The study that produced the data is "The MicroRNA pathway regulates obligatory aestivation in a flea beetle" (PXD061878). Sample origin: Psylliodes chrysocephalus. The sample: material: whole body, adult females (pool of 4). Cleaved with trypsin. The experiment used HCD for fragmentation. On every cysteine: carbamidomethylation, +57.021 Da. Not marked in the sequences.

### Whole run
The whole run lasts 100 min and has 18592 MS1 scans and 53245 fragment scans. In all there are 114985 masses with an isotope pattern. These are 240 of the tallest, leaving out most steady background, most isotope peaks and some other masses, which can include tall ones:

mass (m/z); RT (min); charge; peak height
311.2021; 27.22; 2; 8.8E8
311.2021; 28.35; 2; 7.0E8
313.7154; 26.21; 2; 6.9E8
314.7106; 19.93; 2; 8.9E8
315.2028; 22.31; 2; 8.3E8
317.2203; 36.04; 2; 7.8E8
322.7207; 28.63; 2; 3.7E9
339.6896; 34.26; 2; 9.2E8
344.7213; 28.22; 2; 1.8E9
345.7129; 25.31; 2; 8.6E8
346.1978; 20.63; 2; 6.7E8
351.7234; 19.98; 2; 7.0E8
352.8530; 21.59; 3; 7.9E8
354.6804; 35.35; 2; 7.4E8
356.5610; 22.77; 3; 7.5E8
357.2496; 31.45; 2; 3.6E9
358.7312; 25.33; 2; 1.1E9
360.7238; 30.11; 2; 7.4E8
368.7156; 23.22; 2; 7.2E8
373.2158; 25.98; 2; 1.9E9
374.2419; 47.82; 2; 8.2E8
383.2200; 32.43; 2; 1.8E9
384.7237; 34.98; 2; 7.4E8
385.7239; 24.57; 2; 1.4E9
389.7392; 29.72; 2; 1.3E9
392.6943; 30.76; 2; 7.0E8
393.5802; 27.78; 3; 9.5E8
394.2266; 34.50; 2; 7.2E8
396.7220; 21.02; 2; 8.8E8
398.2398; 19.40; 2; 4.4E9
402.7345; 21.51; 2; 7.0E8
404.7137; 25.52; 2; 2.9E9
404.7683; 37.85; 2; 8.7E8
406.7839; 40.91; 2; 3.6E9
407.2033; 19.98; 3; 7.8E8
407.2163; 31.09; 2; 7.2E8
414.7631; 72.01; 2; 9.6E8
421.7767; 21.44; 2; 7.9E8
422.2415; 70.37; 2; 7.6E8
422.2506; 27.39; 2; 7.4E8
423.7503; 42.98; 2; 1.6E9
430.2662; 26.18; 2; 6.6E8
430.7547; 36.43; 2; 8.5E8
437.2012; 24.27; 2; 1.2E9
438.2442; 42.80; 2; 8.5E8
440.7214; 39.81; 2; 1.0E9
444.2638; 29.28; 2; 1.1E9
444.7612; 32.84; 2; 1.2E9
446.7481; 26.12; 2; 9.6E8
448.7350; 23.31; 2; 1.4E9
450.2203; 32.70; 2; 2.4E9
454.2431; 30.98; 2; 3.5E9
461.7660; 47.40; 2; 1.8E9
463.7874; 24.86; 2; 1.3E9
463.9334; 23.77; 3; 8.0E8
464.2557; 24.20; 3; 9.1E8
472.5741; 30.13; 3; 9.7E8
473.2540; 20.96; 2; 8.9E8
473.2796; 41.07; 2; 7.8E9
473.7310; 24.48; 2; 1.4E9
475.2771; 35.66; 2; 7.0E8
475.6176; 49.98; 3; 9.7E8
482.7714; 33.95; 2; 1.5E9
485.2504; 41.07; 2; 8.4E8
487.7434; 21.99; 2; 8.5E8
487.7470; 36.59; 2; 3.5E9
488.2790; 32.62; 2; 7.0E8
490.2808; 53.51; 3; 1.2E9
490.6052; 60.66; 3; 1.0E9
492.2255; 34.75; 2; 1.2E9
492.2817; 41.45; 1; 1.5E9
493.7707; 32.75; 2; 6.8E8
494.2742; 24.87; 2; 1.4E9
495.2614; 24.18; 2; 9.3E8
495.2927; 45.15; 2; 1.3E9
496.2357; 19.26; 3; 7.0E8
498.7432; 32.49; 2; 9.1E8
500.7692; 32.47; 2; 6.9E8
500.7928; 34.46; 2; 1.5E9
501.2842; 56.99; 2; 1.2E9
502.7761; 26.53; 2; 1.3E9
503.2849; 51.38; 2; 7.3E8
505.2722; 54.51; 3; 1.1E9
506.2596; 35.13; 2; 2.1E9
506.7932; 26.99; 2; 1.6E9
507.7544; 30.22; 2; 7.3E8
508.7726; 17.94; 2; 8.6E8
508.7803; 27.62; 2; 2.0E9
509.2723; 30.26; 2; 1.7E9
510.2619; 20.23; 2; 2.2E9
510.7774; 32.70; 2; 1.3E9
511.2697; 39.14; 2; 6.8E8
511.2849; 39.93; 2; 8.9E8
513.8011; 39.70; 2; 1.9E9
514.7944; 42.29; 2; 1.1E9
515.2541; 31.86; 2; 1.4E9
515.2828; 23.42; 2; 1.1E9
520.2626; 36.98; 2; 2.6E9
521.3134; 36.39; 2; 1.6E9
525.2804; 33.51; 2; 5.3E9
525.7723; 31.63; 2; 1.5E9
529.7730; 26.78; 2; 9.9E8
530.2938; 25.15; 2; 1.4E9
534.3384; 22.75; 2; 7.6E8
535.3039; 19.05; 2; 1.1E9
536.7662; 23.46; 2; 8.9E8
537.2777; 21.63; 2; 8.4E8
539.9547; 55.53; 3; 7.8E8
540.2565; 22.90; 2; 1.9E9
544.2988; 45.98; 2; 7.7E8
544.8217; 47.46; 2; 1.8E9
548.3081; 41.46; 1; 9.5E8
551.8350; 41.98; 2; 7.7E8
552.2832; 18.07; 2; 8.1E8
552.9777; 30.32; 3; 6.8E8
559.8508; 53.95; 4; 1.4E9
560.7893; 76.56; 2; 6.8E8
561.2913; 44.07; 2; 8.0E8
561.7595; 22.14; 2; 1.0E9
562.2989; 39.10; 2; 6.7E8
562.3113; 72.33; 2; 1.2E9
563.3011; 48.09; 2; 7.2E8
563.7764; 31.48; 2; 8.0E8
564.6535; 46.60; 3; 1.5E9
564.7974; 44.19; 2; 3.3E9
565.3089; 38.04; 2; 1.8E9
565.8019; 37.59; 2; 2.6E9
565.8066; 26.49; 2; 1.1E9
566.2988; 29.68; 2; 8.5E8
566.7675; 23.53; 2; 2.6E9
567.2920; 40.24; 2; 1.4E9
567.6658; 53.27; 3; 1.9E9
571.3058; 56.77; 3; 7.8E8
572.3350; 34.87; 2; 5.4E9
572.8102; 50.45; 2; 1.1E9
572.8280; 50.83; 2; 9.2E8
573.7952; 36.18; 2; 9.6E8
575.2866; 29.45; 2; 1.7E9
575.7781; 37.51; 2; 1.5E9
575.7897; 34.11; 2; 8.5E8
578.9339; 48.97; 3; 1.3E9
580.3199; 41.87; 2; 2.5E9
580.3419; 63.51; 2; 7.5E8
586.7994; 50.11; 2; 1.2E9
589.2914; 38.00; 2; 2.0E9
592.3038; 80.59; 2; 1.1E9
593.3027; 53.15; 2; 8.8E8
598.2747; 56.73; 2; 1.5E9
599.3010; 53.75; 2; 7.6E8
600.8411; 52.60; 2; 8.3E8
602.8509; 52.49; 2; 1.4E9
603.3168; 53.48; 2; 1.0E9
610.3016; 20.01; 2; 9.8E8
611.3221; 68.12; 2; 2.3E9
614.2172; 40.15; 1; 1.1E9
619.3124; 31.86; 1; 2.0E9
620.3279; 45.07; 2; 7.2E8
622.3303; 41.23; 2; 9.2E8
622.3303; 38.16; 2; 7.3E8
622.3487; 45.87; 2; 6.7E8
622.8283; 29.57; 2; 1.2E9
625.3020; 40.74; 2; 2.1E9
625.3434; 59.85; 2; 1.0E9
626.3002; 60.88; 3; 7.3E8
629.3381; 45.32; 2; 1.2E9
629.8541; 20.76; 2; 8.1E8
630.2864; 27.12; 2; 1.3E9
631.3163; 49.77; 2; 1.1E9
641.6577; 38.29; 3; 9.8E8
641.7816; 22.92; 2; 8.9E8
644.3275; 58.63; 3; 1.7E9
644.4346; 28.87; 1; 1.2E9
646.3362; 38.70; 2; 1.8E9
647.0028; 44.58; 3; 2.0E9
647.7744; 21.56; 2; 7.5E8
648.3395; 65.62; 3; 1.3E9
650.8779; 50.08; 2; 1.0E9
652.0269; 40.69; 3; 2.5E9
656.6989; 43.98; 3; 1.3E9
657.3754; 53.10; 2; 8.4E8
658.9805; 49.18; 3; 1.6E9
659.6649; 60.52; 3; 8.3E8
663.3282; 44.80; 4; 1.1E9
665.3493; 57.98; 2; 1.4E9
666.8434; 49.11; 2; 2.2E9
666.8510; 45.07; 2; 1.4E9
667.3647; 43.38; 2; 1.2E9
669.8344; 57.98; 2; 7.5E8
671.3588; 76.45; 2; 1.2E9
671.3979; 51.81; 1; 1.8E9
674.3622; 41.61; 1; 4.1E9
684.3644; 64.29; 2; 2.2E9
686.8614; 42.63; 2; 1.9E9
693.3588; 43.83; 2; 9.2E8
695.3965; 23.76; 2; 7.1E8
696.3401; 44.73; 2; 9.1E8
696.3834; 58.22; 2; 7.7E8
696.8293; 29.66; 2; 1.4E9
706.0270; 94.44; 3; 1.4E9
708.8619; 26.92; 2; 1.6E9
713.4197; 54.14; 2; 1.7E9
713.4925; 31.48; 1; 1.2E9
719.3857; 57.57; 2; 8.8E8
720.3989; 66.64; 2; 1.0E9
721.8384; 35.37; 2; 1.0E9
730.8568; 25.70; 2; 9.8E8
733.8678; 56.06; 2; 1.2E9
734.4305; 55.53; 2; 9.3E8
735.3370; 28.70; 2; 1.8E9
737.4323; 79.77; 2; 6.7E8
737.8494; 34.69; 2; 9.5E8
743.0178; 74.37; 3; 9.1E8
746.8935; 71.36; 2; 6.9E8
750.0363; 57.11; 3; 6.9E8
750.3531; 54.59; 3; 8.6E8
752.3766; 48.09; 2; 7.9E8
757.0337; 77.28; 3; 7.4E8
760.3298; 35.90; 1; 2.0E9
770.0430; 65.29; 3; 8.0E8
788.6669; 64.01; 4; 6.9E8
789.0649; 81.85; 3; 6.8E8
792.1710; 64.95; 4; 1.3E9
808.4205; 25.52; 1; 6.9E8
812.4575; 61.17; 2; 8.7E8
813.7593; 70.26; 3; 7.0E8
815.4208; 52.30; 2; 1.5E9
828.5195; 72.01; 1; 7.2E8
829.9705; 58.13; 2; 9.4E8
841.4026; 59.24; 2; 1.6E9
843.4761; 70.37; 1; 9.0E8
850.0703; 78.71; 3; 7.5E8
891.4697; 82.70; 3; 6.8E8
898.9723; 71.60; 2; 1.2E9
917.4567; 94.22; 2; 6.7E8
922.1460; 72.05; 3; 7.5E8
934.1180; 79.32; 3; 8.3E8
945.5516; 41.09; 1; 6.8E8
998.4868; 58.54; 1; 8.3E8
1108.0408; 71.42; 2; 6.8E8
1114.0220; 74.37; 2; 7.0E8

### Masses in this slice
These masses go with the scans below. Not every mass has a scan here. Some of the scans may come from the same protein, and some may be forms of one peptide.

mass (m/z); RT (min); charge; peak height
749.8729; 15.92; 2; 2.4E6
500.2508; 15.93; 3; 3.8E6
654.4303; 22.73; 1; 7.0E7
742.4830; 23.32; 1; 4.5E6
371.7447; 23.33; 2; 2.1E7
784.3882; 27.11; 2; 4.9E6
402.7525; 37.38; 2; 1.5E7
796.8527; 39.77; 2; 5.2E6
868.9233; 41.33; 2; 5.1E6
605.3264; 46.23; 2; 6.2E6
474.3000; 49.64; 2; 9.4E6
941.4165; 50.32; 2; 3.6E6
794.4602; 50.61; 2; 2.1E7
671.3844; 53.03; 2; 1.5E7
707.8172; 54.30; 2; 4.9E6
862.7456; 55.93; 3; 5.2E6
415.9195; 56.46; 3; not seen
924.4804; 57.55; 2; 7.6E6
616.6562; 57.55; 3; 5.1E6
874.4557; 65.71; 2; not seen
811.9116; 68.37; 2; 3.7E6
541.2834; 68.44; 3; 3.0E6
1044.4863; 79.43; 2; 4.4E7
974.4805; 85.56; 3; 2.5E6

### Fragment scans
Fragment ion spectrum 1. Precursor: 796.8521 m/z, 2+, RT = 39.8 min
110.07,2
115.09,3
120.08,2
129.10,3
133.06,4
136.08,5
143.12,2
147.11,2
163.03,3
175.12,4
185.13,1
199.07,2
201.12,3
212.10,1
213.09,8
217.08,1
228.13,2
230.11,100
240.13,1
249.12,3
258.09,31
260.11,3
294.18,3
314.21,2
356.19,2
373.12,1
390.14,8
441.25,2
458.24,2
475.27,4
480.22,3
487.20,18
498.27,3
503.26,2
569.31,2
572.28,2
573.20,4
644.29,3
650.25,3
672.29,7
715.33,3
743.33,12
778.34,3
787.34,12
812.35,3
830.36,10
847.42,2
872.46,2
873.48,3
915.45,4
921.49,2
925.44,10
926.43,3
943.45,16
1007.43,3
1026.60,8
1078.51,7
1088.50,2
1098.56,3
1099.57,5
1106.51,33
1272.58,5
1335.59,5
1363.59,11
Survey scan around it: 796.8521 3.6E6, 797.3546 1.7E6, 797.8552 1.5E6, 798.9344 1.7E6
Assigned peaks: y1 +N 133.06, y2 +P 230.11, y3 +C 390.14, y4 +P 487.20, y5 +Y 650.25, b2 +VC 260.11, b6 672.29, b7 +A 743.33, b8 +S 830.36, b9 +L 943.45, b10 +Y 1106.51, b12 +PC 1363.59, y2-H2O 212.10, y2-NH3 213.09, y3-NH3 373.12, b8-H2O 812.35, b9-H2O 925.44, b10-H2O 1088.50, a7 715.33, a9 915.45, a10 1078.51, a12 1335.59, internal SL 201.12, internal PC 258.09, immonium H 110.07, immonium F 120.08, immonium Y 136.08
Ranked matches:
1. VCAGFHASLYPCPN 99%
Source protein: V-type proton ATPase subunit a (PSYICH_LOCUS10200, A0A9P0GHN4)

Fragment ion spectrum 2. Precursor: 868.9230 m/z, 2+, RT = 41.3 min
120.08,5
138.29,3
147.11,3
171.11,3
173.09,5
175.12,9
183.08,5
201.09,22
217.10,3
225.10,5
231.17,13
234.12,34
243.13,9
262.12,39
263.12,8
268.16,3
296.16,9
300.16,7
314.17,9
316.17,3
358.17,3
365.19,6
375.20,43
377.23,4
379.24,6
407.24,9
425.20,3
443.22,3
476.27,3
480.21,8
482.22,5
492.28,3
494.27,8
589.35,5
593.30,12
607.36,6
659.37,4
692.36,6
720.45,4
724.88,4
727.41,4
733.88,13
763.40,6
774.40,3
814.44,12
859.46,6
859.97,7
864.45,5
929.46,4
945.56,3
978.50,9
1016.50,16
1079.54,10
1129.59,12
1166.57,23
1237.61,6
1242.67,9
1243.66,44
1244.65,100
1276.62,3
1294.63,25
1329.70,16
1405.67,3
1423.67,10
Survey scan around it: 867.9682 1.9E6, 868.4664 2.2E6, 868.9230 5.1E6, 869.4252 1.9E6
Assigned peaks: y1 +K 147.11, y3 +SM 365.19, y4 +D 480.21, y5 +L 593.30, y6 +V 692.36, y7 +A 763.40, y8 +T 864.45, y9 +N 978.50, y10 +T 1079.54, y11 +S 1166.57, y12 +A 1237.61, y13 +G 1294.63, y14 +E 1423.67, b2 +EA 201.09, b3 +L 314.17, b4 +E 443.22, y13-H2O 1276.62, y14-H2O 1405.67, b2-H2O 183.08, b3-H2O 296.16, b4-H2O 425.20, b5-H2O 482.22, a2 173.09, internal LEG 300.16
Ranked matches:
1. EALEGASTNTAVLDSMK 99%
Source protein: Charged multivesicular body protein 4b (PSYICH_LOCUS11995, A0A9P0D8J9)
Probably mixed in: VAVHSLLSDSPVLQDR [z=2] - b2 171.11, y1 175.12, b4 407.24, b5 494.27, b6 607.36, b7 720.45, y6 727.41, y7 814.44, y8 929.46, y9 1016.50, y10 1129.59, y11 1242.67, y12 1329.70

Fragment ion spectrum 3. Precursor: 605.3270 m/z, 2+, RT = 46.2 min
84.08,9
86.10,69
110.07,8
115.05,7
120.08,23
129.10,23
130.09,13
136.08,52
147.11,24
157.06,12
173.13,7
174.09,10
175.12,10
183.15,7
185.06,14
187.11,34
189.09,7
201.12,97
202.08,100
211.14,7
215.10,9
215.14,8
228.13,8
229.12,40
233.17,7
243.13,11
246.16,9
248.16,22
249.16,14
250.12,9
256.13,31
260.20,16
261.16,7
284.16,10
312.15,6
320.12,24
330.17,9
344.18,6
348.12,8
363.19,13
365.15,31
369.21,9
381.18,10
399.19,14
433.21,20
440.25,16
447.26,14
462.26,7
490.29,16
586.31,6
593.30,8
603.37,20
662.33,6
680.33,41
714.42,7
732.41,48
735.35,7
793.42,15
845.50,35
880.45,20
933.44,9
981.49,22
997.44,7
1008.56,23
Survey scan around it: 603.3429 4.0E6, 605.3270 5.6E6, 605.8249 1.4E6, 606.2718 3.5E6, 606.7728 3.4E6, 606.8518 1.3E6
Assigned peaks: y1 +K 147.11, y2 +L 260.20, y4 +TE 490.29, y5 +L 603.37, y6 +E 732.41, y7 +L 845.50, y8 +Y 1008.56, b2 +SN 202.08, b3 +Y 365.15, y1-H2O 129.10, y1-NH3 130.09, b2-NH3 185.06, b3-NH3 348.12, a2 174.09, internal LT 215.14, internal LE 243.13, internal ELT 344.18, immonium K-NH3 84.08, immonium L/I 86.10, immonium Y 136.08
Ranked matches:
1. SNYLELTELK 90%
Source protein: V-type proton ATPase subunit a (PSYICH_LOCUS10200, A0A9P0GHN4)

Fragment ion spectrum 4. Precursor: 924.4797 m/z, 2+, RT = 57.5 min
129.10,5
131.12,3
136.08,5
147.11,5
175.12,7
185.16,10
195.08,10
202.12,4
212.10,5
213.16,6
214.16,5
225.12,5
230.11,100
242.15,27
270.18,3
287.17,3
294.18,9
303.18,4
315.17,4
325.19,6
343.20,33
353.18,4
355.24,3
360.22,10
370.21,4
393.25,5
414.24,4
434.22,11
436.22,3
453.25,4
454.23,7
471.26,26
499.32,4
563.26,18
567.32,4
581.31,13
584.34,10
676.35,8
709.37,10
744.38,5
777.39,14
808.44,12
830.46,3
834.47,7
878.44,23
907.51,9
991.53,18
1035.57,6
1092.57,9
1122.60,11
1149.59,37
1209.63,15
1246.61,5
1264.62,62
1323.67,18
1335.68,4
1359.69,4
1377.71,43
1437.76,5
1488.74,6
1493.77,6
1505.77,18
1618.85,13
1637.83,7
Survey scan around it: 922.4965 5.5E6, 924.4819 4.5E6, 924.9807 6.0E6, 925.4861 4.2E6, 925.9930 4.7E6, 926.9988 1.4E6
Assigned peaks: y1 +R 175.12, y2 +Q 303.18, y3 +M 434.22, y4 +E 563.26, y5 +I 676.35, y6 +T 777.39, y7 +T 878.44, y8 +L 991.53, y9 +T 1092.57, y10 +G 1149.59, y11 +D 1264.62, y12 +I 1377.71, y13 +Q 1505.77, y14 +L 1618.85, b2 +TQ 230.11, b3 +L 343.20, b4 +Q 471.26, b5 +I 584.34, y11-H2O 1246.61, y12-H2O 1359.69, y13-NH3 1488.74, y13-H2O 2+ 744.38, b2-H2O 212.10, b3-H2O 325.19, b4-H2O 453.25, b4-NH3 454.23, b5-NH3 567.32, a2 202.12, internal QL-CO 214.16, internal QL 242.15, internal LQI 355.24, internal QLQ 370.21
Ranked matches:
1. TQLQIDGTLTTIEMQR 99%
Source protein: Charged multivesicular body protein 4b (PSYICH_LOCUS11995, A0A9P0D8J9)

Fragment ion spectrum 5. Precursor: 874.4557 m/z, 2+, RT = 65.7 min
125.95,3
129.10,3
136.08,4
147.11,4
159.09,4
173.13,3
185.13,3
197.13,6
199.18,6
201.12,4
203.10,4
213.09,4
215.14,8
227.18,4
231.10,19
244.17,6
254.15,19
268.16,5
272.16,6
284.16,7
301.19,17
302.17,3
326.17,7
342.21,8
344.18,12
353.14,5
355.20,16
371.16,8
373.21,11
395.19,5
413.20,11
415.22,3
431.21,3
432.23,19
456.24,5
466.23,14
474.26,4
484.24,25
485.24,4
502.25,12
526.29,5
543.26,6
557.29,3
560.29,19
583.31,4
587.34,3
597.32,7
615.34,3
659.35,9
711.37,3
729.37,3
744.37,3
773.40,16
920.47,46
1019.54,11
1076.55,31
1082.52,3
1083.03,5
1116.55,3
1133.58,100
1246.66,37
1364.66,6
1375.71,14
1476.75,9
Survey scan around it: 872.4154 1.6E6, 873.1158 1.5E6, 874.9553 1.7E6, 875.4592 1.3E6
Assigned peaks: y1 +K 147.11, y2 +P 244.17, y3 +G 301.19, y4 +M 432.23, y5 +Q 560.29, y6 +V 659.35, y7 +N 773.40, y8 +F 920.47, y9 +V 1019.54, y10 +G 1076.55, y11 +G 1133.58, y12 +L 1246.66, y13 +E 1375.71, y14 +T 1476.75, b3 +ASI 272.16, b4 +T 373.21, b5 +E 502.25, b6 +L 615.34, b8 +GG 729.37, y1-H2O 129.10, y3-NH3 284.16, y5-NH3 543.26, y11-NH3 1116.55, b3-H2O 254.15, b4-H2O 355.20, b5-H2O 484.24, b6-H2O 597.32, b8-H2O 711.37, a5 474.26, a6 587.34, internal SI-CO 173.13, internal IT-H2O 197.13, internal SI 201.12, internal TE-CO 203.10, internal TE-H2O 213.09, internal IT 215.14, internal TE 231.10, internal SIT 302.17, internal ITE-H2O 326.17, internal ITE 344.18, internal SITE 431.21
Ranked matches:
1. ASITELGGVFNVQMGPK 99%
Source protein: Eukaryotic translation initiation factor 2 subunit 1 (PSYICH_LOCUS557, A0A9P0G7B4)

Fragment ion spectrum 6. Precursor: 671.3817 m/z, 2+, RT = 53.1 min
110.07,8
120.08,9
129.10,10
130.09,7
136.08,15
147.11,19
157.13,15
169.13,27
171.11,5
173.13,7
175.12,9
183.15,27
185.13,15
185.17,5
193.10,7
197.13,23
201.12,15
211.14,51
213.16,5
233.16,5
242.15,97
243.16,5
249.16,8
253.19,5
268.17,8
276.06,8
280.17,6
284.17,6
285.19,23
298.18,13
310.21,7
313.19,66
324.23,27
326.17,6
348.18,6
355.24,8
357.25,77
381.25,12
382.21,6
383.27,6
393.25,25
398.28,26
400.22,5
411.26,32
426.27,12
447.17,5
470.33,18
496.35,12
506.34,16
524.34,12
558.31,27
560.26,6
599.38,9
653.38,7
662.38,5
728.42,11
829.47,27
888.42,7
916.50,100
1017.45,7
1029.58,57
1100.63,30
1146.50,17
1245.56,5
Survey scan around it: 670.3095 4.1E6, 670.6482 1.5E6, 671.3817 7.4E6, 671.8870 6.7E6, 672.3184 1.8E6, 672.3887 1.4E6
Assigned peaks: y1 +K 147.11, y3 +PI 357.25, y4 +L 470.33, y5 +E 599.38, y6 +E 728.42, y7 +T 829.47, y8 +S 916.50, y9 +L 1029.58, y10 +A 1100.63, b3 +AGL 242.15, b4 +A 313.19, b5 +L 426.27, y1-H2O 129.10, y1-NH3 130.09, a4 285.19, a5 398.28, p-H2O 2+ 662.38, internal LA-CO 157.13, internal GL 171.11, internal LS-CO 173.13, internal LP-CO 183.15, internal LA 185.13, internal LS 201.12, internal LP 211.14, internal LPI 324.23, internal GLAL 355.24, internal STEE 447.17
Ranked matches:
1. AGLALSTEELPIK 90%
Source protein: Eukaryotic translation initiation factor 2 subunit 1 (PSYICH_LOCUS557, A0A9P0G7B4)

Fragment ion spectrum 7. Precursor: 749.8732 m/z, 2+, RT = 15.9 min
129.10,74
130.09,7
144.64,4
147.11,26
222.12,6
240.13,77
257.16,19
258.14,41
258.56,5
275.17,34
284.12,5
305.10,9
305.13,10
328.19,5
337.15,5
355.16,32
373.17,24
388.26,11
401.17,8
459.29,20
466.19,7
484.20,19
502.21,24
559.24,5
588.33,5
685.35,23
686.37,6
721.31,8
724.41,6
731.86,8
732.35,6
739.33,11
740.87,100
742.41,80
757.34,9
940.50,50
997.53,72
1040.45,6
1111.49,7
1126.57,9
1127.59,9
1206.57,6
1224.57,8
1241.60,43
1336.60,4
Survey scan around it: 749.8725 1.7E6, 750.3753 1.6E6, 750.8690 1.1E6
Assigned peaks: y1 +K 147.11, y2 +Q 275.17, y3 +I 388.26, y4 +A 459.29, y5 +E 588.33, y7 +PG 742.41, y9 +PT 940.50, y10 +G 997.53, y11 +E 1126.57, y12 +D 1241.60, y13 2+ +K 685.35, b2 +EK 258.14, b3 +D 373.17, b4 +E 502.21, b5 +G 559.24, b7 +PT 757.34, b10 +PGE 1040.45, b11 +A 1111.49, b12 +I 1224.57, y1-H2O 129.10, y1-NH3 130.09, y2-H2O 257.16, y7-H2O 724.41, b2-H2O 240.13, b3-H2O 355.16, b4-H2O 484.20, b7-H2O 739.33, b12-H2O 1206.57, p-H2O 2+ 740.87, internal EGP 284.12
Ranked matches:
1. EKDEGPTPGEAIQK 99%
Source protein: Charged multivesicular body protein 4b (PSYICH_LOCUS11995, A0A9P0D8J9)

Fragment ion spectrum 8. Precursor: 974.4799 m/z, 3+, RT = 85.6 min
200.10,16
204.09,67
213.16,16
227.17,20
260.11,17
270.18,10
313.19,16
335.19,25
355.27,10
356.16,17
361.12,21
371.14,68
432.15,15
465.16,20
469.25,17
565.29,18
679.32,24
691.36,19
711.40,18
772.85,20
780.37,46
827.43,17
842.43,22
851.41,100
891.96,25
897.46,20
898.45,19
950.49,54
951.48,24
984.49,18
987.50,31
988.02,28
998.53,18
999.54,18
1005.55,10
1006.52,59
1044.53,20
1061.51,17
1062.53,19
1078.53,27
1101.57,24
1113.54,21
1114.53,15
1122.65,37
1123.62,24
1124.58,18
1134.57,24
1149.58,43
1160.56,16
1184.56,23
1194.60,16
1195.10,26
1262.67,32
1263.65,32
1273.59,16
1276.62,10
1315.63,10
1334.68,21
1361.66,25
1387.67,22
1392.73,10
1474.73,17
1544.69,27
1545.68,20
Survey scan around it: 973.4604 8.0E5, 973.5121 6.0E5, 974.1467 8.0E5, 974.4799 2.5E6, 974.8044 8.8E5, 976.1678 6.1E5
Assigned peaks: y3 +TSK 335.19, y5 +TE 565.29, y6 +N 679.32, y7 +T 780.37, y8 +A 851.41, y9 +V 950.49, y10 +Q 1078.53, y11 +A 1149.58, y12 +L 1262.67, b2 +VL 213.16, b3 +G 270.18, b7 711.40, b9 +DA 897.46, b10 +S 984.49, b11 +E 1113.54, b12 +A 1184.56, b13 +M 1315.63, b15 +ND 1544.69, y10-NH3 1061.51, internal LAQ 313.19, internal MND 361.12, internal AMND 432.15
Ranked matches:
1. VLGINDVDASEAMNDILAQVATNTETSK as its M+2 isotope 95%
Source protein: AP-1 complex subunit gamma (PSYICH_LOCUS2400, A0A9P0G8Y9)

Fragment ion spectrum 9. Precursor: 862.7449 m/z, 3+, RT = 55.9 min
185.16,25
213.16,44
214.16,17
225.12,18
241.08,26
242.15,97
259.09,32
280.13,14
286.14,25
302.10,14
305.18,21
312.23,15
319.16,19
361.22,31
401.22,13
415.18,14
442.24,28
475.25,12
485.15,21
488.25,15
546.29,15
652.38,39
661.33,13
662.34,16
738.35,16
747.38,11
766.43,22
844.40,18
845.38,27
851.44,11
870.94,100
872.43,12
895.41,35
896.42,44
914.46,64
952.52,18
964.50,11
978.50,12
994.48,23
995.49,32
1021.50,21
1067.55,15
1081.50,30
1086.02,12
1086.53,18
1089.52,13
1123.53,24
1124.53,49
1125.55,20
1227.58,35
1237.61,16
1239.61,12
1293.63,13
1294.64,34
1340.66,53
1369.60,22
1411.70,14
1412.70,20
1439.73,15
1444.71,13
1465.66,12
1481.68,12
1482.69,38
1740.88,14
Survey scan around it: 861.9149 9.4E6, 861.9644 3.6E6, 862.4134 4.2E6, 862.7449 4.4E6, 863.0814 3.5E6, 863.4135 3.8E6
Assigned peaks: y3 +TGK 305.18, y4 +H 442.24, y6 +PI 652.38, y7 +N 766.43, y9 +SV 952.52, y10 +D 1067.55, y11 +C 1227.58, y12 +L 1340.66, y13 +V 1439.73, y16 +PGF 1740.88, y16 2+ 870.94, y17 2+ +S 914.46, y19 2+ +DV 1021.50, y20 2+ +E 1086.02, b3 +GVE 286.14, b4 +E 415.18, internal PGFV 401.22, y20 2+ isotope 1086.53
Ranked matches:
1. GVEEEDVSPGFVLCDSVNPIHTGK as its M+1 isotope 99%
Source protein: Tr-type G domain-containing protein (PSYICH_LOCUS9726, A0A9P0D2Z0)

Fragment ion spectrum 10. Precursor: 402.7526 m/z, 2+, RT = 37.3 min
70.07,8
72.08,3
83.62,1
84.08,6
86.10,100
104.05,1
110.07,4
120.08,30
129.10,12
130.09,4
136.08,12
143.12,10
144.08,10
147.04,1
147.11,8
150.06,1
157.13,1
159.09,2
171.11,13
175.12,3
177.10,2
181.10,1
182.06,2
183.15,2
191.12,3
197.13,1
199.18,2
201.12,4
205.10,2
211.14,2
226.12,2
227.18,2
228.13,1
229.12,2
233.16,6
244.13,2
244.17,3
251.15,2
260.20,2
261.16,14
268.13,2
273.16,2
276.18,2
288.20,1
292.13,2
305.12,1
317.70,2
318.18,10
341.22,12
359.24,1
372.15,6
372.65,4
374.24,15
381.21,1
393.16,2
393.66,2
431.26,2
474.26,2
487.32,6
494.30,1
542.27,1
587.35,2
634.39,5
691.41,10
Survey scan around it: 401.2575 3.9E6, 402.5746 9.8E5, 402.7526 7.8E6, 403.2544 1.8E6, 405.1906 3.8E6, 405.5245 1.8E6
Assigned peaks: y1 +K 147.11, y2 +N 261.16, y3 +L 374.24, y4 +I 487.32, y4 2+ 244.17, y5 +F 634.39, y5 2+ 317.70, y6 +G 691.41, b2 +LG 171.11, b3 +F 318.18, b4 +I 431.26, y1-H2O 129.10, y1-NH3 130.09, y2-NH3 244.13, a2 143.12, internal GF-CO 177.10, internal IL-CO 199.18, internal GF 205.10, internal IL 227.18, internal LN 228.13, internal ILN 341.22, immonium K-NH3 84.08, immonium L/I 86.10, immonium F 120.08
Ranked matches:
1. LGFILNK 99%
Source protein: Tr-type G domain-containing protein (PSYICH_LOCUS9726, A0A9P0D2Z0)

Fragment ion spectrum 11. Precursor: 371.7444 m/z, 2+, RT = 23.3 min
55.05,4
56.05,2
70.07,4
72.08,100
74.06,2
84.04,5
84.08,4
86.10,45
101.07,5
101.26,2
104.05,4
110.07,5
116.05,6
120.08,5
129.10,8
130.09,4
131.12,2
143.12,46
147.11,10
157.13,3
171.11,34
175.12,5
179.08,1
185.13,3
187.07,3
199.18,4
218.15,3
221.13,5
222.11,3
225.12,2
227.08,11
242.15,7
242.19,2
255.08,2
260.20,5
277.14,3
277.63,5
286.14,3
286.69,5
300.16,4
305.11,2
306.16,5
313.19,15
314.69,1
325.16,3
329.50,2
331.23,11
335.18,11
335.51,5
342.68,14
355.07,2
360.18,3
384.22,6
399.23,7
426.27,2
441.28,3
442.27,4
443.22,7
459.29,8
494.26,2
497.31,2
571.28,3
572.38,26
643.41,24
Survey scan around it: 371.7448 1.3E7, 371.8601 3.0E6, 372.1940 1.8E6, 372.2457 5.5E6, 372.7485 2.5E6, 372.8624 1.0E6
Assigned peaks: y1 +K 147.11, y2 +L 260.20, y3 +A 331.23, y4 +Q 459.29, y5 +L 572.38, y5 2+ 286.69, y6 +A 643.41, b2 +VA 171.11, y1-H2O 129.10, y1-NH3 130.09, y2-H2O 242.19, y4-H2O 441.28, y4-NH3 442.27, a2 143.12, internal AL-CO 157.13, internal AL 185.13, internal LQ 242.15, internal ALQ 313.19, internal ALQA 384.22, internal LQAL 426.27, immonium V 72.08, immonium Q-NH3 84.04, immonium K-NH3 84.08, immonium L/I 86.10, immonium Q 101.07
Ranked matches:
1. VALQALK 99%
Source protein: Charged multivesicular body protein 4b (PSYICH_LOCUS11995, A0A9P0D8J9)

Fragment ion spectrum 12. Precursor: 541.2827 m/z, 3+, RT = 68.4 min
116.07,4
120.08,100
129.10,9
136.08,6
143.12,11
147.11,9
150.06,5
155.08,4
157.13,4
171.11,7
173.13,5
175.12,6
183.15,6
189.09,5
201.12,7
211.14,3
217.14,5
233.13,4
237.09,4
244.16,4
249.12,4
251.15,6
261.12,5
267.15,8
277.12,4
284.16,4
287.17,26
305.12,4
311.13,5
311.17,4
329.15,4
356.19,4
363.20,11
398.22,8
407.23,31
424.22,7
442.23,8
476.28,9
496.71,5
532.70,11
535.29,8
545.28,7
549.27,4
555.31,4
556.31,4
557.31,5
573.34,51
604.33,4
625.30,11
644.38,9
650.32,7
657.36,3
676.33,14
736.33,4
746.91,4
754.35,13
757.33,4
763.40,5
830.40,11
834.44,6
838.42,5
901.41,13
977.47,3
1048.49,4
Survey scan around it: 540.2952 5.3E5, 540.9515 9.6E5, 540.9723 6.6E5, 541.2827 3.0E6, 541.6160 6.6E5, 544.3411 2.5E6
Assigned peaks: y1 +K 147.11, y5 549.27, y6 +T 650.32, y7 +L 763.40, y8 +A 834.44, b2 +ST 189.09, b7 657.36, y1-H2O 129.10, b3-H2O 284.16
Ranked matches:
1. STIGGQIMALTGMVDK 90%
Source protein: Tr-type G domain-containing protein (PSYICH_LOCUS9726, A0A9P0D2Z0)
Probably mixed in: ISATSIFFESMPYK [z=3] - b2 201.12, y3 407.23, y5 625.30, y6 754.35, y7 901.41, y8 1048.49

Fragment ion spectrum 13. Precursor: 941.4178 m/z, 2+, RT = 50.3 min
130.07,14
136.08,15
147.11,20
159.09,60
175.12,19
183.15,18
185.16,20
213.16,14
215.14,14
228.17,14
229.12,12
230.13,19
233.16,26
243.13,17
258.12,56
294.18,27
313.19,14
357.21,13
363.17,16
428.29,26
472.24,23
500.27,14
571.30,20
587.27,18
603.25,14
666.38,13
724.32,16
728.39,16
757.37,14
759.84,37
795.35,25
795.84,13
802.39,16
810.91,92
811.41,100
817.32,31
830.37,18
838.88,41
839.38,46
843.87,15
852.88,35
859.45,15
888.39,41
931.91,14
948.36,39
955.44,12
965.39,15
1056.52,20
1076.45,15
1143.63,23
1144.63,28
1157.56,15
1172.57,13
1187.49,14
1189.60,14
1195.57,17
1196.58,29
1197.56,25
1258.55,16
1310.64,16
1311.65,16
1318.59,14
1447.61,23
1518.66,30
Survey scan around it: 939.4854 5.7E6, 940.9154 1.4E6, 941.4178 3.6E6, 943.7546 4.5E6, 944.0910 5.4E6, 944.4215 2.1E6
Assigned peaks: y3 +WAS 363.17, b2 +KV 228.17, b3 +E 357.21, b4 +D 472.24, b5 +D 587.27, b7 +DD 817.32, b8 +M 948.36, b9 +K 1076.45, b10 2+ +E 603.25, b11 +L 1318.59, b12 +E 1447.61, b12 2+ 724.32, b13 +A 1518.66, b13 2+ 759.84, b14 2+ +W 852.88, b15 2+ +A 888.39, b10-H2O 1187.49, b14-H2O 2+ 843.87, p-H2O 2+ 931.91, immonium W 159.09
Ranked matches:
1. KVEDDDDMKELEAWAS as its M+1 isotope 99%
Source protein: Charged multivesicular body protein 4b (PSYICH_LOCUS11995, A0A9P0D8J9)

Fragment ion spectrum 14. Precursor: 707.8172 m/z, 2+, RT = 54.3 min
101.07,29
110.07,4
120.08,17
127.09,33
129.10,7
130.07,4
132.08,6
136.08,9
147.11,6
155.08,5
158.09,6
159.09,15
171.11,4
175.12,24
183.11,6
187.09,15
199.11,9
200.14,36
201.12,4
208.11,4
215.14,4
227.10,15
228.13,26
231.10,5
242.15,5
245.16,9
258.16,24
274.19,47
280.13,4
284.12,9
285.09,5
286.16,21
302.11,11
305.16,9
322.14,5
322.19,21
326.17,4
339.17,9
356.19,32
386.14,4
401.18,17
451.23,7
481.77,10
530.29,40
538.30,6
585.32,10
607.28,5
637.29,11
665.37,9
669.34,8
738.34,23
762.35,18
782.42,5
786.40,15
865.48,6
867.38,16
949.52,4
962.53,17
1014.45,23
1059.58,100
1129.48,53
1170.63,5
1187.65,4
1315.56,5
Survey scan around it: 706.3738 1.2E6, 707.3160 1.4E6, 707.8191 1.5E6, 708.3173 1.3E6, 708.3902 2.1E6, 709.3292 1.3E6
Assigned peaks: y1 +R 175.12, y3 +FE 451.23, y5 +GE 637.29, y6 +T 738.34, y7 +E 867.38, y8 +F 1014.45, y9 +D 1129.48, y10 +W 1315.56, b2 +VW 286.16, b3 +D 401.18, y1-NH3 158.09, a2 258.16, immonium F 120.08, immonium W 159.09
Ranked matches:
1. VWDFETGEFER 98%
Source protein: Lissencephaly-1 homolog (PSYICH_LOCUS2086, A0A9P0CI39)

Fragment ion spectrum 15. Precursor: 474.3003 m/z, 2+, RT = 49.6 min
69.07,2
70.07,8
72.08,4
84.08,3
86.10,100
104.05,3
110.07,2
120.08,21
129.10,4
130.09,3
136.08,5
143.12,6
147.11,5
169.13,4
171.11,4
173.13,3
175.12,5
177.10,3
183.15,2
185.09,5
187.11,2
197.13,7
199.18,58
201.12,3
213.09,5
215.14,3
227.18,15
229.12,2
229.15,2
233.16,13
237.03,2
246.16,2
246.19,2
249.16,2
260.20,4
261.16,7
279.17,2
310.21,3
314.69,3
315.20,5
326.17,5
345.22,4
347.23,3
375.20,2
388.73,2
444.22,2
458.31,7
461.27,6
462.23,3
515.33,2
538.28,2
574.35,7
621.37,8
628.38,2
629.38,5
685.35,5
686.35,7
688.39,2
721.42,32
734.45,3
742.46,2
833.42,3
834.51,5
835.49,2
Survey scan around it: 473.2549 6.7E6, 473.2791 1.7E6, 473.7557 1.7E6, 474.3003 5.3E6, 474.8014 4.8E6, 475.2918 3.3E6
Assigned peaks: y1 +K 147.11, y2 +L 260.20, y3 +S 347.23, y4 +N 461.27, y5 +L 574.35, y6 +F 721.42, y7 +I 834.51, b2 +II 227.18, y1-H2O 129.10, y1-NH3 130.09, y5-NH3 2+ 279.17, a2 199.18, internal SL-CO 173.13, internal SL 201.12, internal IF-CO 233.16, internal IF 261.16, internal FLN 375.20, immonium K-NH3 84.08, immonium L/I 86.10, immonium F 120.08
Ranked matches:
1. IIFLNSLK 99%
Source protein: V-type proton ATPase subunit a (PSYICH_LOCUS10200, A0A9P0GHN4)

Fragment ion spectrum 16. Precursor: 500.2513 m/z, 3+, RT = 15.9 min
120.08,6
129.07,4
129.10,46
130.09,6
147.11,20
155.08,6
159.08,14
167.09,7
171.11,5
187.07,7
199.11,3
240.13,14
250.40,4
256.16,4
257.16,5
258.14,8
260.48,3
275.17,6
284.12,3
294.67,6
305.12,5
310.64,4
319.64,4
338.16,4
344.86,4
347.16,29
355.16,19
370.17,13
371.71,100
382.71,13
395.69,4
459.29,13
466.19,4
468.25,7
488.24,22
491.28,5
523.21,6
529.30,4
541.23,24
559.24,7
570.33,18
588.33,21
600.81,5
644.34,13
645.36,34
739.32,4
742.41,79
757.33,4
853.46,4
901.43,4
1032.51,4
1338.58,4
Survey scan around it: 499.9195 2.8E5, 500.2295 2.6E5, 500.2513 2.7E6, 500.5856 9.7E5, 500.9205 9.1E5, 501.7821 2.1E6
The same neutral mass as scan 7, in a different charge state and at about the same time. Shared peaks include that scan's b2, b5, b7, y1, y2, y4, y5 and y7.
Assigned peaks: y1 +K 147.11, y2 +Q 275.17, y4 +AI 459.29, y5 +E 588.33, y5 2+ 294.67, y6 +G 645.36, y7 +P 742.41, y7 2+ 371.71, b2 +EK 258.14, b5 +DEG 559.24, b7 +PT 757.33, y1-H2O 129.10, y1-NH3 130.09, y2-H2O 257.16, y5-H2O 570.33, b2-H2O 240.13, b3-H2O 355.16, b5-H2O 541.23, b6-H2O 2+ 319.64, b7-H2O 739.32, b7-H2O 2+ 370.17, internal GP 155.08, internal EG-CO 159.08, internal PT-CO 171.11, internal EG 187.07, internal PT 199.11, internal PGEAI 468.25
Ranked matches:
1. EKDEGPTPGEAIQK 99%
Source protein: Charged multivesicular body protein 4b (PSYICH_LOCUS11995, A0A9P0D8J9)

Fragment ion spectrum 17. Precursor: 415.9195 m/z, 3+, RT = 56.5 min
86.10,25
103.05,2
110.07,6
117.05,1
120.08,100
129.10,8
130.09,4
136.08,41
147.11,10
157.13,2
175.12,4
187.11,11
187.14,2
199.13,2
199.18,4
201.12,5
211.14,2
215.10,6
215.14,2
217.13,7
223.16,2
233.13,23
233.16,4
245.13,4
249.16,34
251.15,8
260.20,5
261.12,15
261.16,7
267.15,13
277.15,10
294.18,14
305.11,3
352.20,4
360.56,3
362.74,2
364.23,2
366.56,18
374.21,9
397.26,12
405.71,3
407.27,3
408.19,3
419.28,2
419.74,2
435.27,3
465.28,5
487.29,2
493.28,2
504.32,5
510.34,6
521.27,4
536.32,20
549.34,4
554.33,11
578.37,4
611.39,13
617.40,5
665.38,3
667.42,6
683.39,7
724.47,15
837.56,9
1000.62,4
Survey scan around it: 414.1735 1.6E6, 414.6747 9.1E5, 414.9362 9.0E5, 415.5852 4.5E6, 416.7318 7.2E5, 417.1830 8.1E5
Assigned peaks: y1 +K 147.11, y2 +L 260.20, y3 +H 397.26, y3 2+ 199.13, y4 +L 510.34, y5 +T 611.39, y6 +L 724.47, y6 2+ 362.74, y7 +L 837.56, y7 2+ 419.28, y8 +Y 1000.62, y9 2+ +P 549.34, y9 3+ 366.56, b2 +FP 245.13, b3 +Y 408.19, b4 +L 521.27, b8 2+ 493.28, y1-H2O 129.10, y1-NH3 130.09, a2 217.13, internal LT-CO 187.14, internal LT 215.14, internal LH-CO 223.16, internal PY-CO 233.13, internal YL-CO 249.16, internal LH 251.15, internal PY 261.12, internal YL 277.15, internal TLH 352.20, internal LHL 364.23, internal PYL 374.21, internal LTLH 465.28, internal PYLL 487.29, immonium L/I 86.10, immonium H 110.07, immonium F 120.08, immonium Y 136.08
Ranked matches:
1. FPYLLTLHLK as its M+1 isotope 99%
Source protein: Ubiquitin carboxyl-terminal hydrolase 47 (PSYICH_LOCUS417, A0A9P0G1X7)

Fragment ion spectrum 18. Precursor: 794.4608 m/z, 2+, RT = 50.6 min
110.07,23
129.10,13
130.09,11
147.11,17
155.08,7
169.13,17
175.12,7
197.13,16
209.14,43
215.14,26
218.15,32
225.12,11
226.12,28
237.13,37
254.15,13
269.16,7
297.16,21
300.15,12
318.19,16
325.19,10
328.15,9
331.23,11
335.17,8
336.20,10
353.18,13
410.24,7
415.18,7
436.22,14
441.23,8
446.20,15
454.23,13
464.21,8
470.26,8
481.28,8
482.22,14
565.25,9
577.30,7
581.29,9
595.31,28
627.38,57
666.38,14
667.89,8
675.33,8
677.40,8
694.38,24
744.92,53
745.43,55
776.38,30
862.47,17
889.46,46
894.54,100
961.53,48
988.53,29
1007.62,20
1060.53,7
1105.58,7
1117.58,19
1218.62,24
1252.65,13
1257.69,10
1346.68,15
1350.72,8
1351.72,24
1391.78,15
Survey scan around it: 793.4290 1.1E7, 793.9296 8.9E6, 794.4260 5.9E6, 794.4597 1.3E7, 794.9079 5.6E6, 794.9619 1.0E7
Assigned peaks: y1 +K 147.11, y2 +A 218.15, y3 +I 331.23, y7 627.38, y10 +PAV 894.54, y11 +L 1007.62, y14 2+ +PTE 667.89, y15 +G 1391.78, y16 2+ +P 744.92, b2 +VP 197.13, b3 +G 254.15, b6 +PTE 581.29, b7 +L 694.38, b9 +PA 862.47, b10 +V 961.53, b14 1257.69, y1-H2O 129.10, y1-NH3 130.09, a2 169.13, a7 666.38, internal PAG 226.12, internal PAGA 297.16, internal VPAG 325.19, internal PTE 328.15, internal PGPT 353.18, internal PAGAI 410.24, internal PTEL 441.23, internal PAGAIA 481.28, internal PGPTE 482.22, internal PGPTEL 595.31, y16 2+ isotope 745.43
Ranked matches:
1. VPGPTELPAVPAGAIAK 99%
Source protein: Charged multivesicular body protein 4b (PSYICH_LOCUS11995, A0A9P0D8J9)

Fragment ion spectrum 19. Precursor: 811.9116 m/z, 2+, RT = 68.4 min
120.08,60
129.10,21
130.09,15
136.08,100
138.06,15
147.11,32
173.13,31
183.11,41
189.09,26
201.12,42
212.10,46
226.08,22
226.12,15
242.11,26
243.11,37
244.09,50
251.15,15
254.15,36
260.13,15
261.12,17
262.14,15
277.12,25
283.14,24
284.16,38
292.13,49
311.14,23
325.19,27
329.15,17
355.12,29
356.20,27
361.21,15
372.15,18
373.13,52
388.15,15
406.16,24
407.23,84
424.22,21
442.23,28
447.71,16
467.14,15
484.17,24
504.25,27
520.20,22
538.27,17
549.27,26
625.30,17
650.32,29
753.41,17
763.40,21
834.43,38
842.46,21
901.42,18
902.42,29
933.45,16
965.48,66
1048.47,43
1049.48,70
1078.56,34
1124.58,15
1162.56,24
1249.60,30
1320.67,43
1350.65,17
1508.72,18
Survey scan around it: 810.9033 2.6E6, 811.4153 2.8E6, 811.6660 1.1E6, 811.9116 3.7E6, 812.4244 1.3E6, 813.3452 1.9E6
Assigned peaks: y1 +K 147.11, y2 +D 262.14, y3 +V 361.21, y5 +GM 549.27, y6 +T 650.32, y7 +L 763.40, y8 +A 834.43, y9 +M 965.48, y10 +I 1078.56, y13 +GGQ 1320.67, b2 +ST 189.09, y1-H2O 129.10, y1-NH3 130.09, b3-H2O 284.16, internal GGQ 243.11, internal IGGQ 356.20
Ranked matches:
1. STIGGQIMALTGMVDK as its M+1 isotope 85%
2. STIGGQ[Deamidated]IMALTGMVDK 5%
Source protein: Tr-type G domain-containing protein (PSYICH_LOCUS9726, A0A9P0D2Z0)

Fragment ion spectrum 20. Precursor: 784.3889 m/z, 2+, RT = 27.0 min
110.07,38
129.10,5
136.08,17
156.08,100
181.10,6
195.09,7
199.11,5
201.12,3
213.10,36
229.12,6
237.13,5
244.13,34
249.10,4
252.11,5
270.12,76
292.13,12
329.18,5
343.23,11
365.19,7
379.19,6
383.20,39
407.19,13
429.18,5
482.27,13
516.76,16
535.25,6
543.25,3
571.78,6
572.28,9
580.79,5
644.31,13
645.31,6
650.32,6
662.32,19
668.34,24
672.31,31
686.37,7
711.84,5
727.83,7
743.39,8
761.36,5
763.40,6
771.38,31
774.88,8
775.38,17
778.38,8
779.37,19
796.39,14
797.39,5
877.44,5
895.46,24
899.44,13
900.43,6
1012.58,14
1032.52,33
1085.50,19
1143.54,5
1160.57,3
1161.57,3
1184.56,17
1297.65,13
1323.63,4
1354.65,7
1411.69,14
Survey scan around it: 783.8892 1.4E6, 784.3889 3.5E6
Assigned peaks: none
Ranked matches: no peptide assigned

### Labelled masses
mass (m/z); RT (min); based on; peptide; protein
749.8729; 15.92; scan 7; EKDEGPTPGEAIQK; Charged multivesicular body protein 4b (A0A9P0D8J9)
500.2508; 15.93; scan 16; EKDEGPTPGEAIQK; Charged multivesicular body protein 4b (A0A9P0D8J9)
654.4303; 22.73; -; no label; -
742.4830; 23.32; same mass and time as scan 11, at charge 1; VALQALK; Charged multivesicular body protein 4b (A0A9P0D8J9)
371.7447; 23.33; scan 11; VALQALK; Charged multivesicular body protein 4b (A0A9P0D8J9)
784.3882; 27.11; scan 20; no label; -
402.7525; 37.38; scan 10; LGFILNK; Tr-type G domain-containing protein (A0A9P0D2Z0)
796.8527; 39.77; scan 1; VCAGFHASLYPCPN; V-type proton ATPase subunit a (A0A9P0GHN4)
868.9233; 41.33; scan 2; EALEGASTNTAVLDSMK; Charged multivesicular body protein 4b (A0A9P0D8J9)
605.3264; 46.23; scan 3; SNYLELTELK; V-type proton ATPase subunit a (A0A9P0GHN4)
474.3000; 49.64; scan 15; IIFLNSLK; V-type proton ATPase subunit a (A0A9P0GHN4)
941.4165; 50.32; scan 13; KVEDDDDMKELEAWAS as its M+1 isotope; Charged multivesicular body protein 4b (A0A9P0D8J9)
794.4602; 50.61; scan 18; VPGPTELPAVPAGAIAK; Charged multivesicular body protein 4b (A0A9P0D8J9)
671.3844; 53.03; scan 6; AGLALSTEELPIK; Eukaryotic translation initiation factor 2 subunit 1 (A0A9P0G7B4)
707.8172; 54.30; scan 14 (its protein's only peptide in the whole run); VWDFETGEFER; Lissencephaly-1 homolog (A0A9P0CI39) (rests on one peptide)
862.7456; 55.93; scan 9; GVEEEDVSPGFVLCDSVNPIHTGK as its M+1 isotope; Tr-type G domain-containing protein (A0A9P0D2Z0)
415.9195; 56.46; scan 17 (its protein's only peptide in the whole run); FPYLLTLHLK as its M+1 isotope; Ubiquitin carboxyl-terminal hydrolase 47 (A0A9P0G1X7) (rests on one peptide)
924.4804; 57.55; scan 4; TQLQIDGTLTTIEMQR; Charged multivesicular body protein 4b (A0A9P0D8J9)
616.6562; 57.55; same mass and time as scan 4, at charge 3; TQLQIDGTLTTIEMQR; Charged multivesicular body protein 4b (A0A9P0D8J9)
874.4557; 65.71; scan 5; ASITELGGVFNVQMGPK; Eukaryotic translation initiation factor 2 subunit 1 (A0A9P0G7B4)
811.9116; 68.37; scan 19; STIGGQIMALTGMVDK as its M+1 isotope; Tr-type G domain-containing protein (A0A9P0D2Z0)
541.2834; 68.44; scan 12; STIGGQIMALTGMVDK; Tr-type G domain-containing protein (A0A9P0D2Z0)
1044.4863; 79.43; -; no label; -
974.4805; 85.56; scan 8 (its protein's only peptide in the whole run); VLGINDVDASEAMNDILAQVATNTETSK as its M+2 isotope; AP-1 complex subunit gamma (A0A9P0G8Y9) (rests on one peptide)

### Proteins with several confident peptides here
- Scans 1, 3 and 15: 3 peptides of V-type proton ATPase subunit a (PSYICH_LOCUS10200, A0A9P0GHN4). These scans cover residues 120-129, 238-251 and 525-532 of its 857 residues.
- Scans 2, 4, 7, 11, 13, 16 and 18: 6 peptides of Charged multivesicular body protein 4b (PSYICH_LOCUS11995, A0A9P0D8J9). These scans cover residues 12-25, 61-67, 75-107, 180-196 and 206-221 of its 221 residues.
- Scans 5 and 6: 2 peptides of Eukaryotic translation initiation factor 2 subunit 1 (PSYICH_LOCUS557, A0A9P0G7B4). These scans cover residues 213-225 and 259-275 of its 332 residues.
- Scans 9, 10, 12 and 19: 3 peptides of Tr-type G domain-containing protein (PSYICH_LOCUS9726, A0A9P0D2Z0). These scans cover residues 182-197, 342-348 and 464-487 of its 631 residues.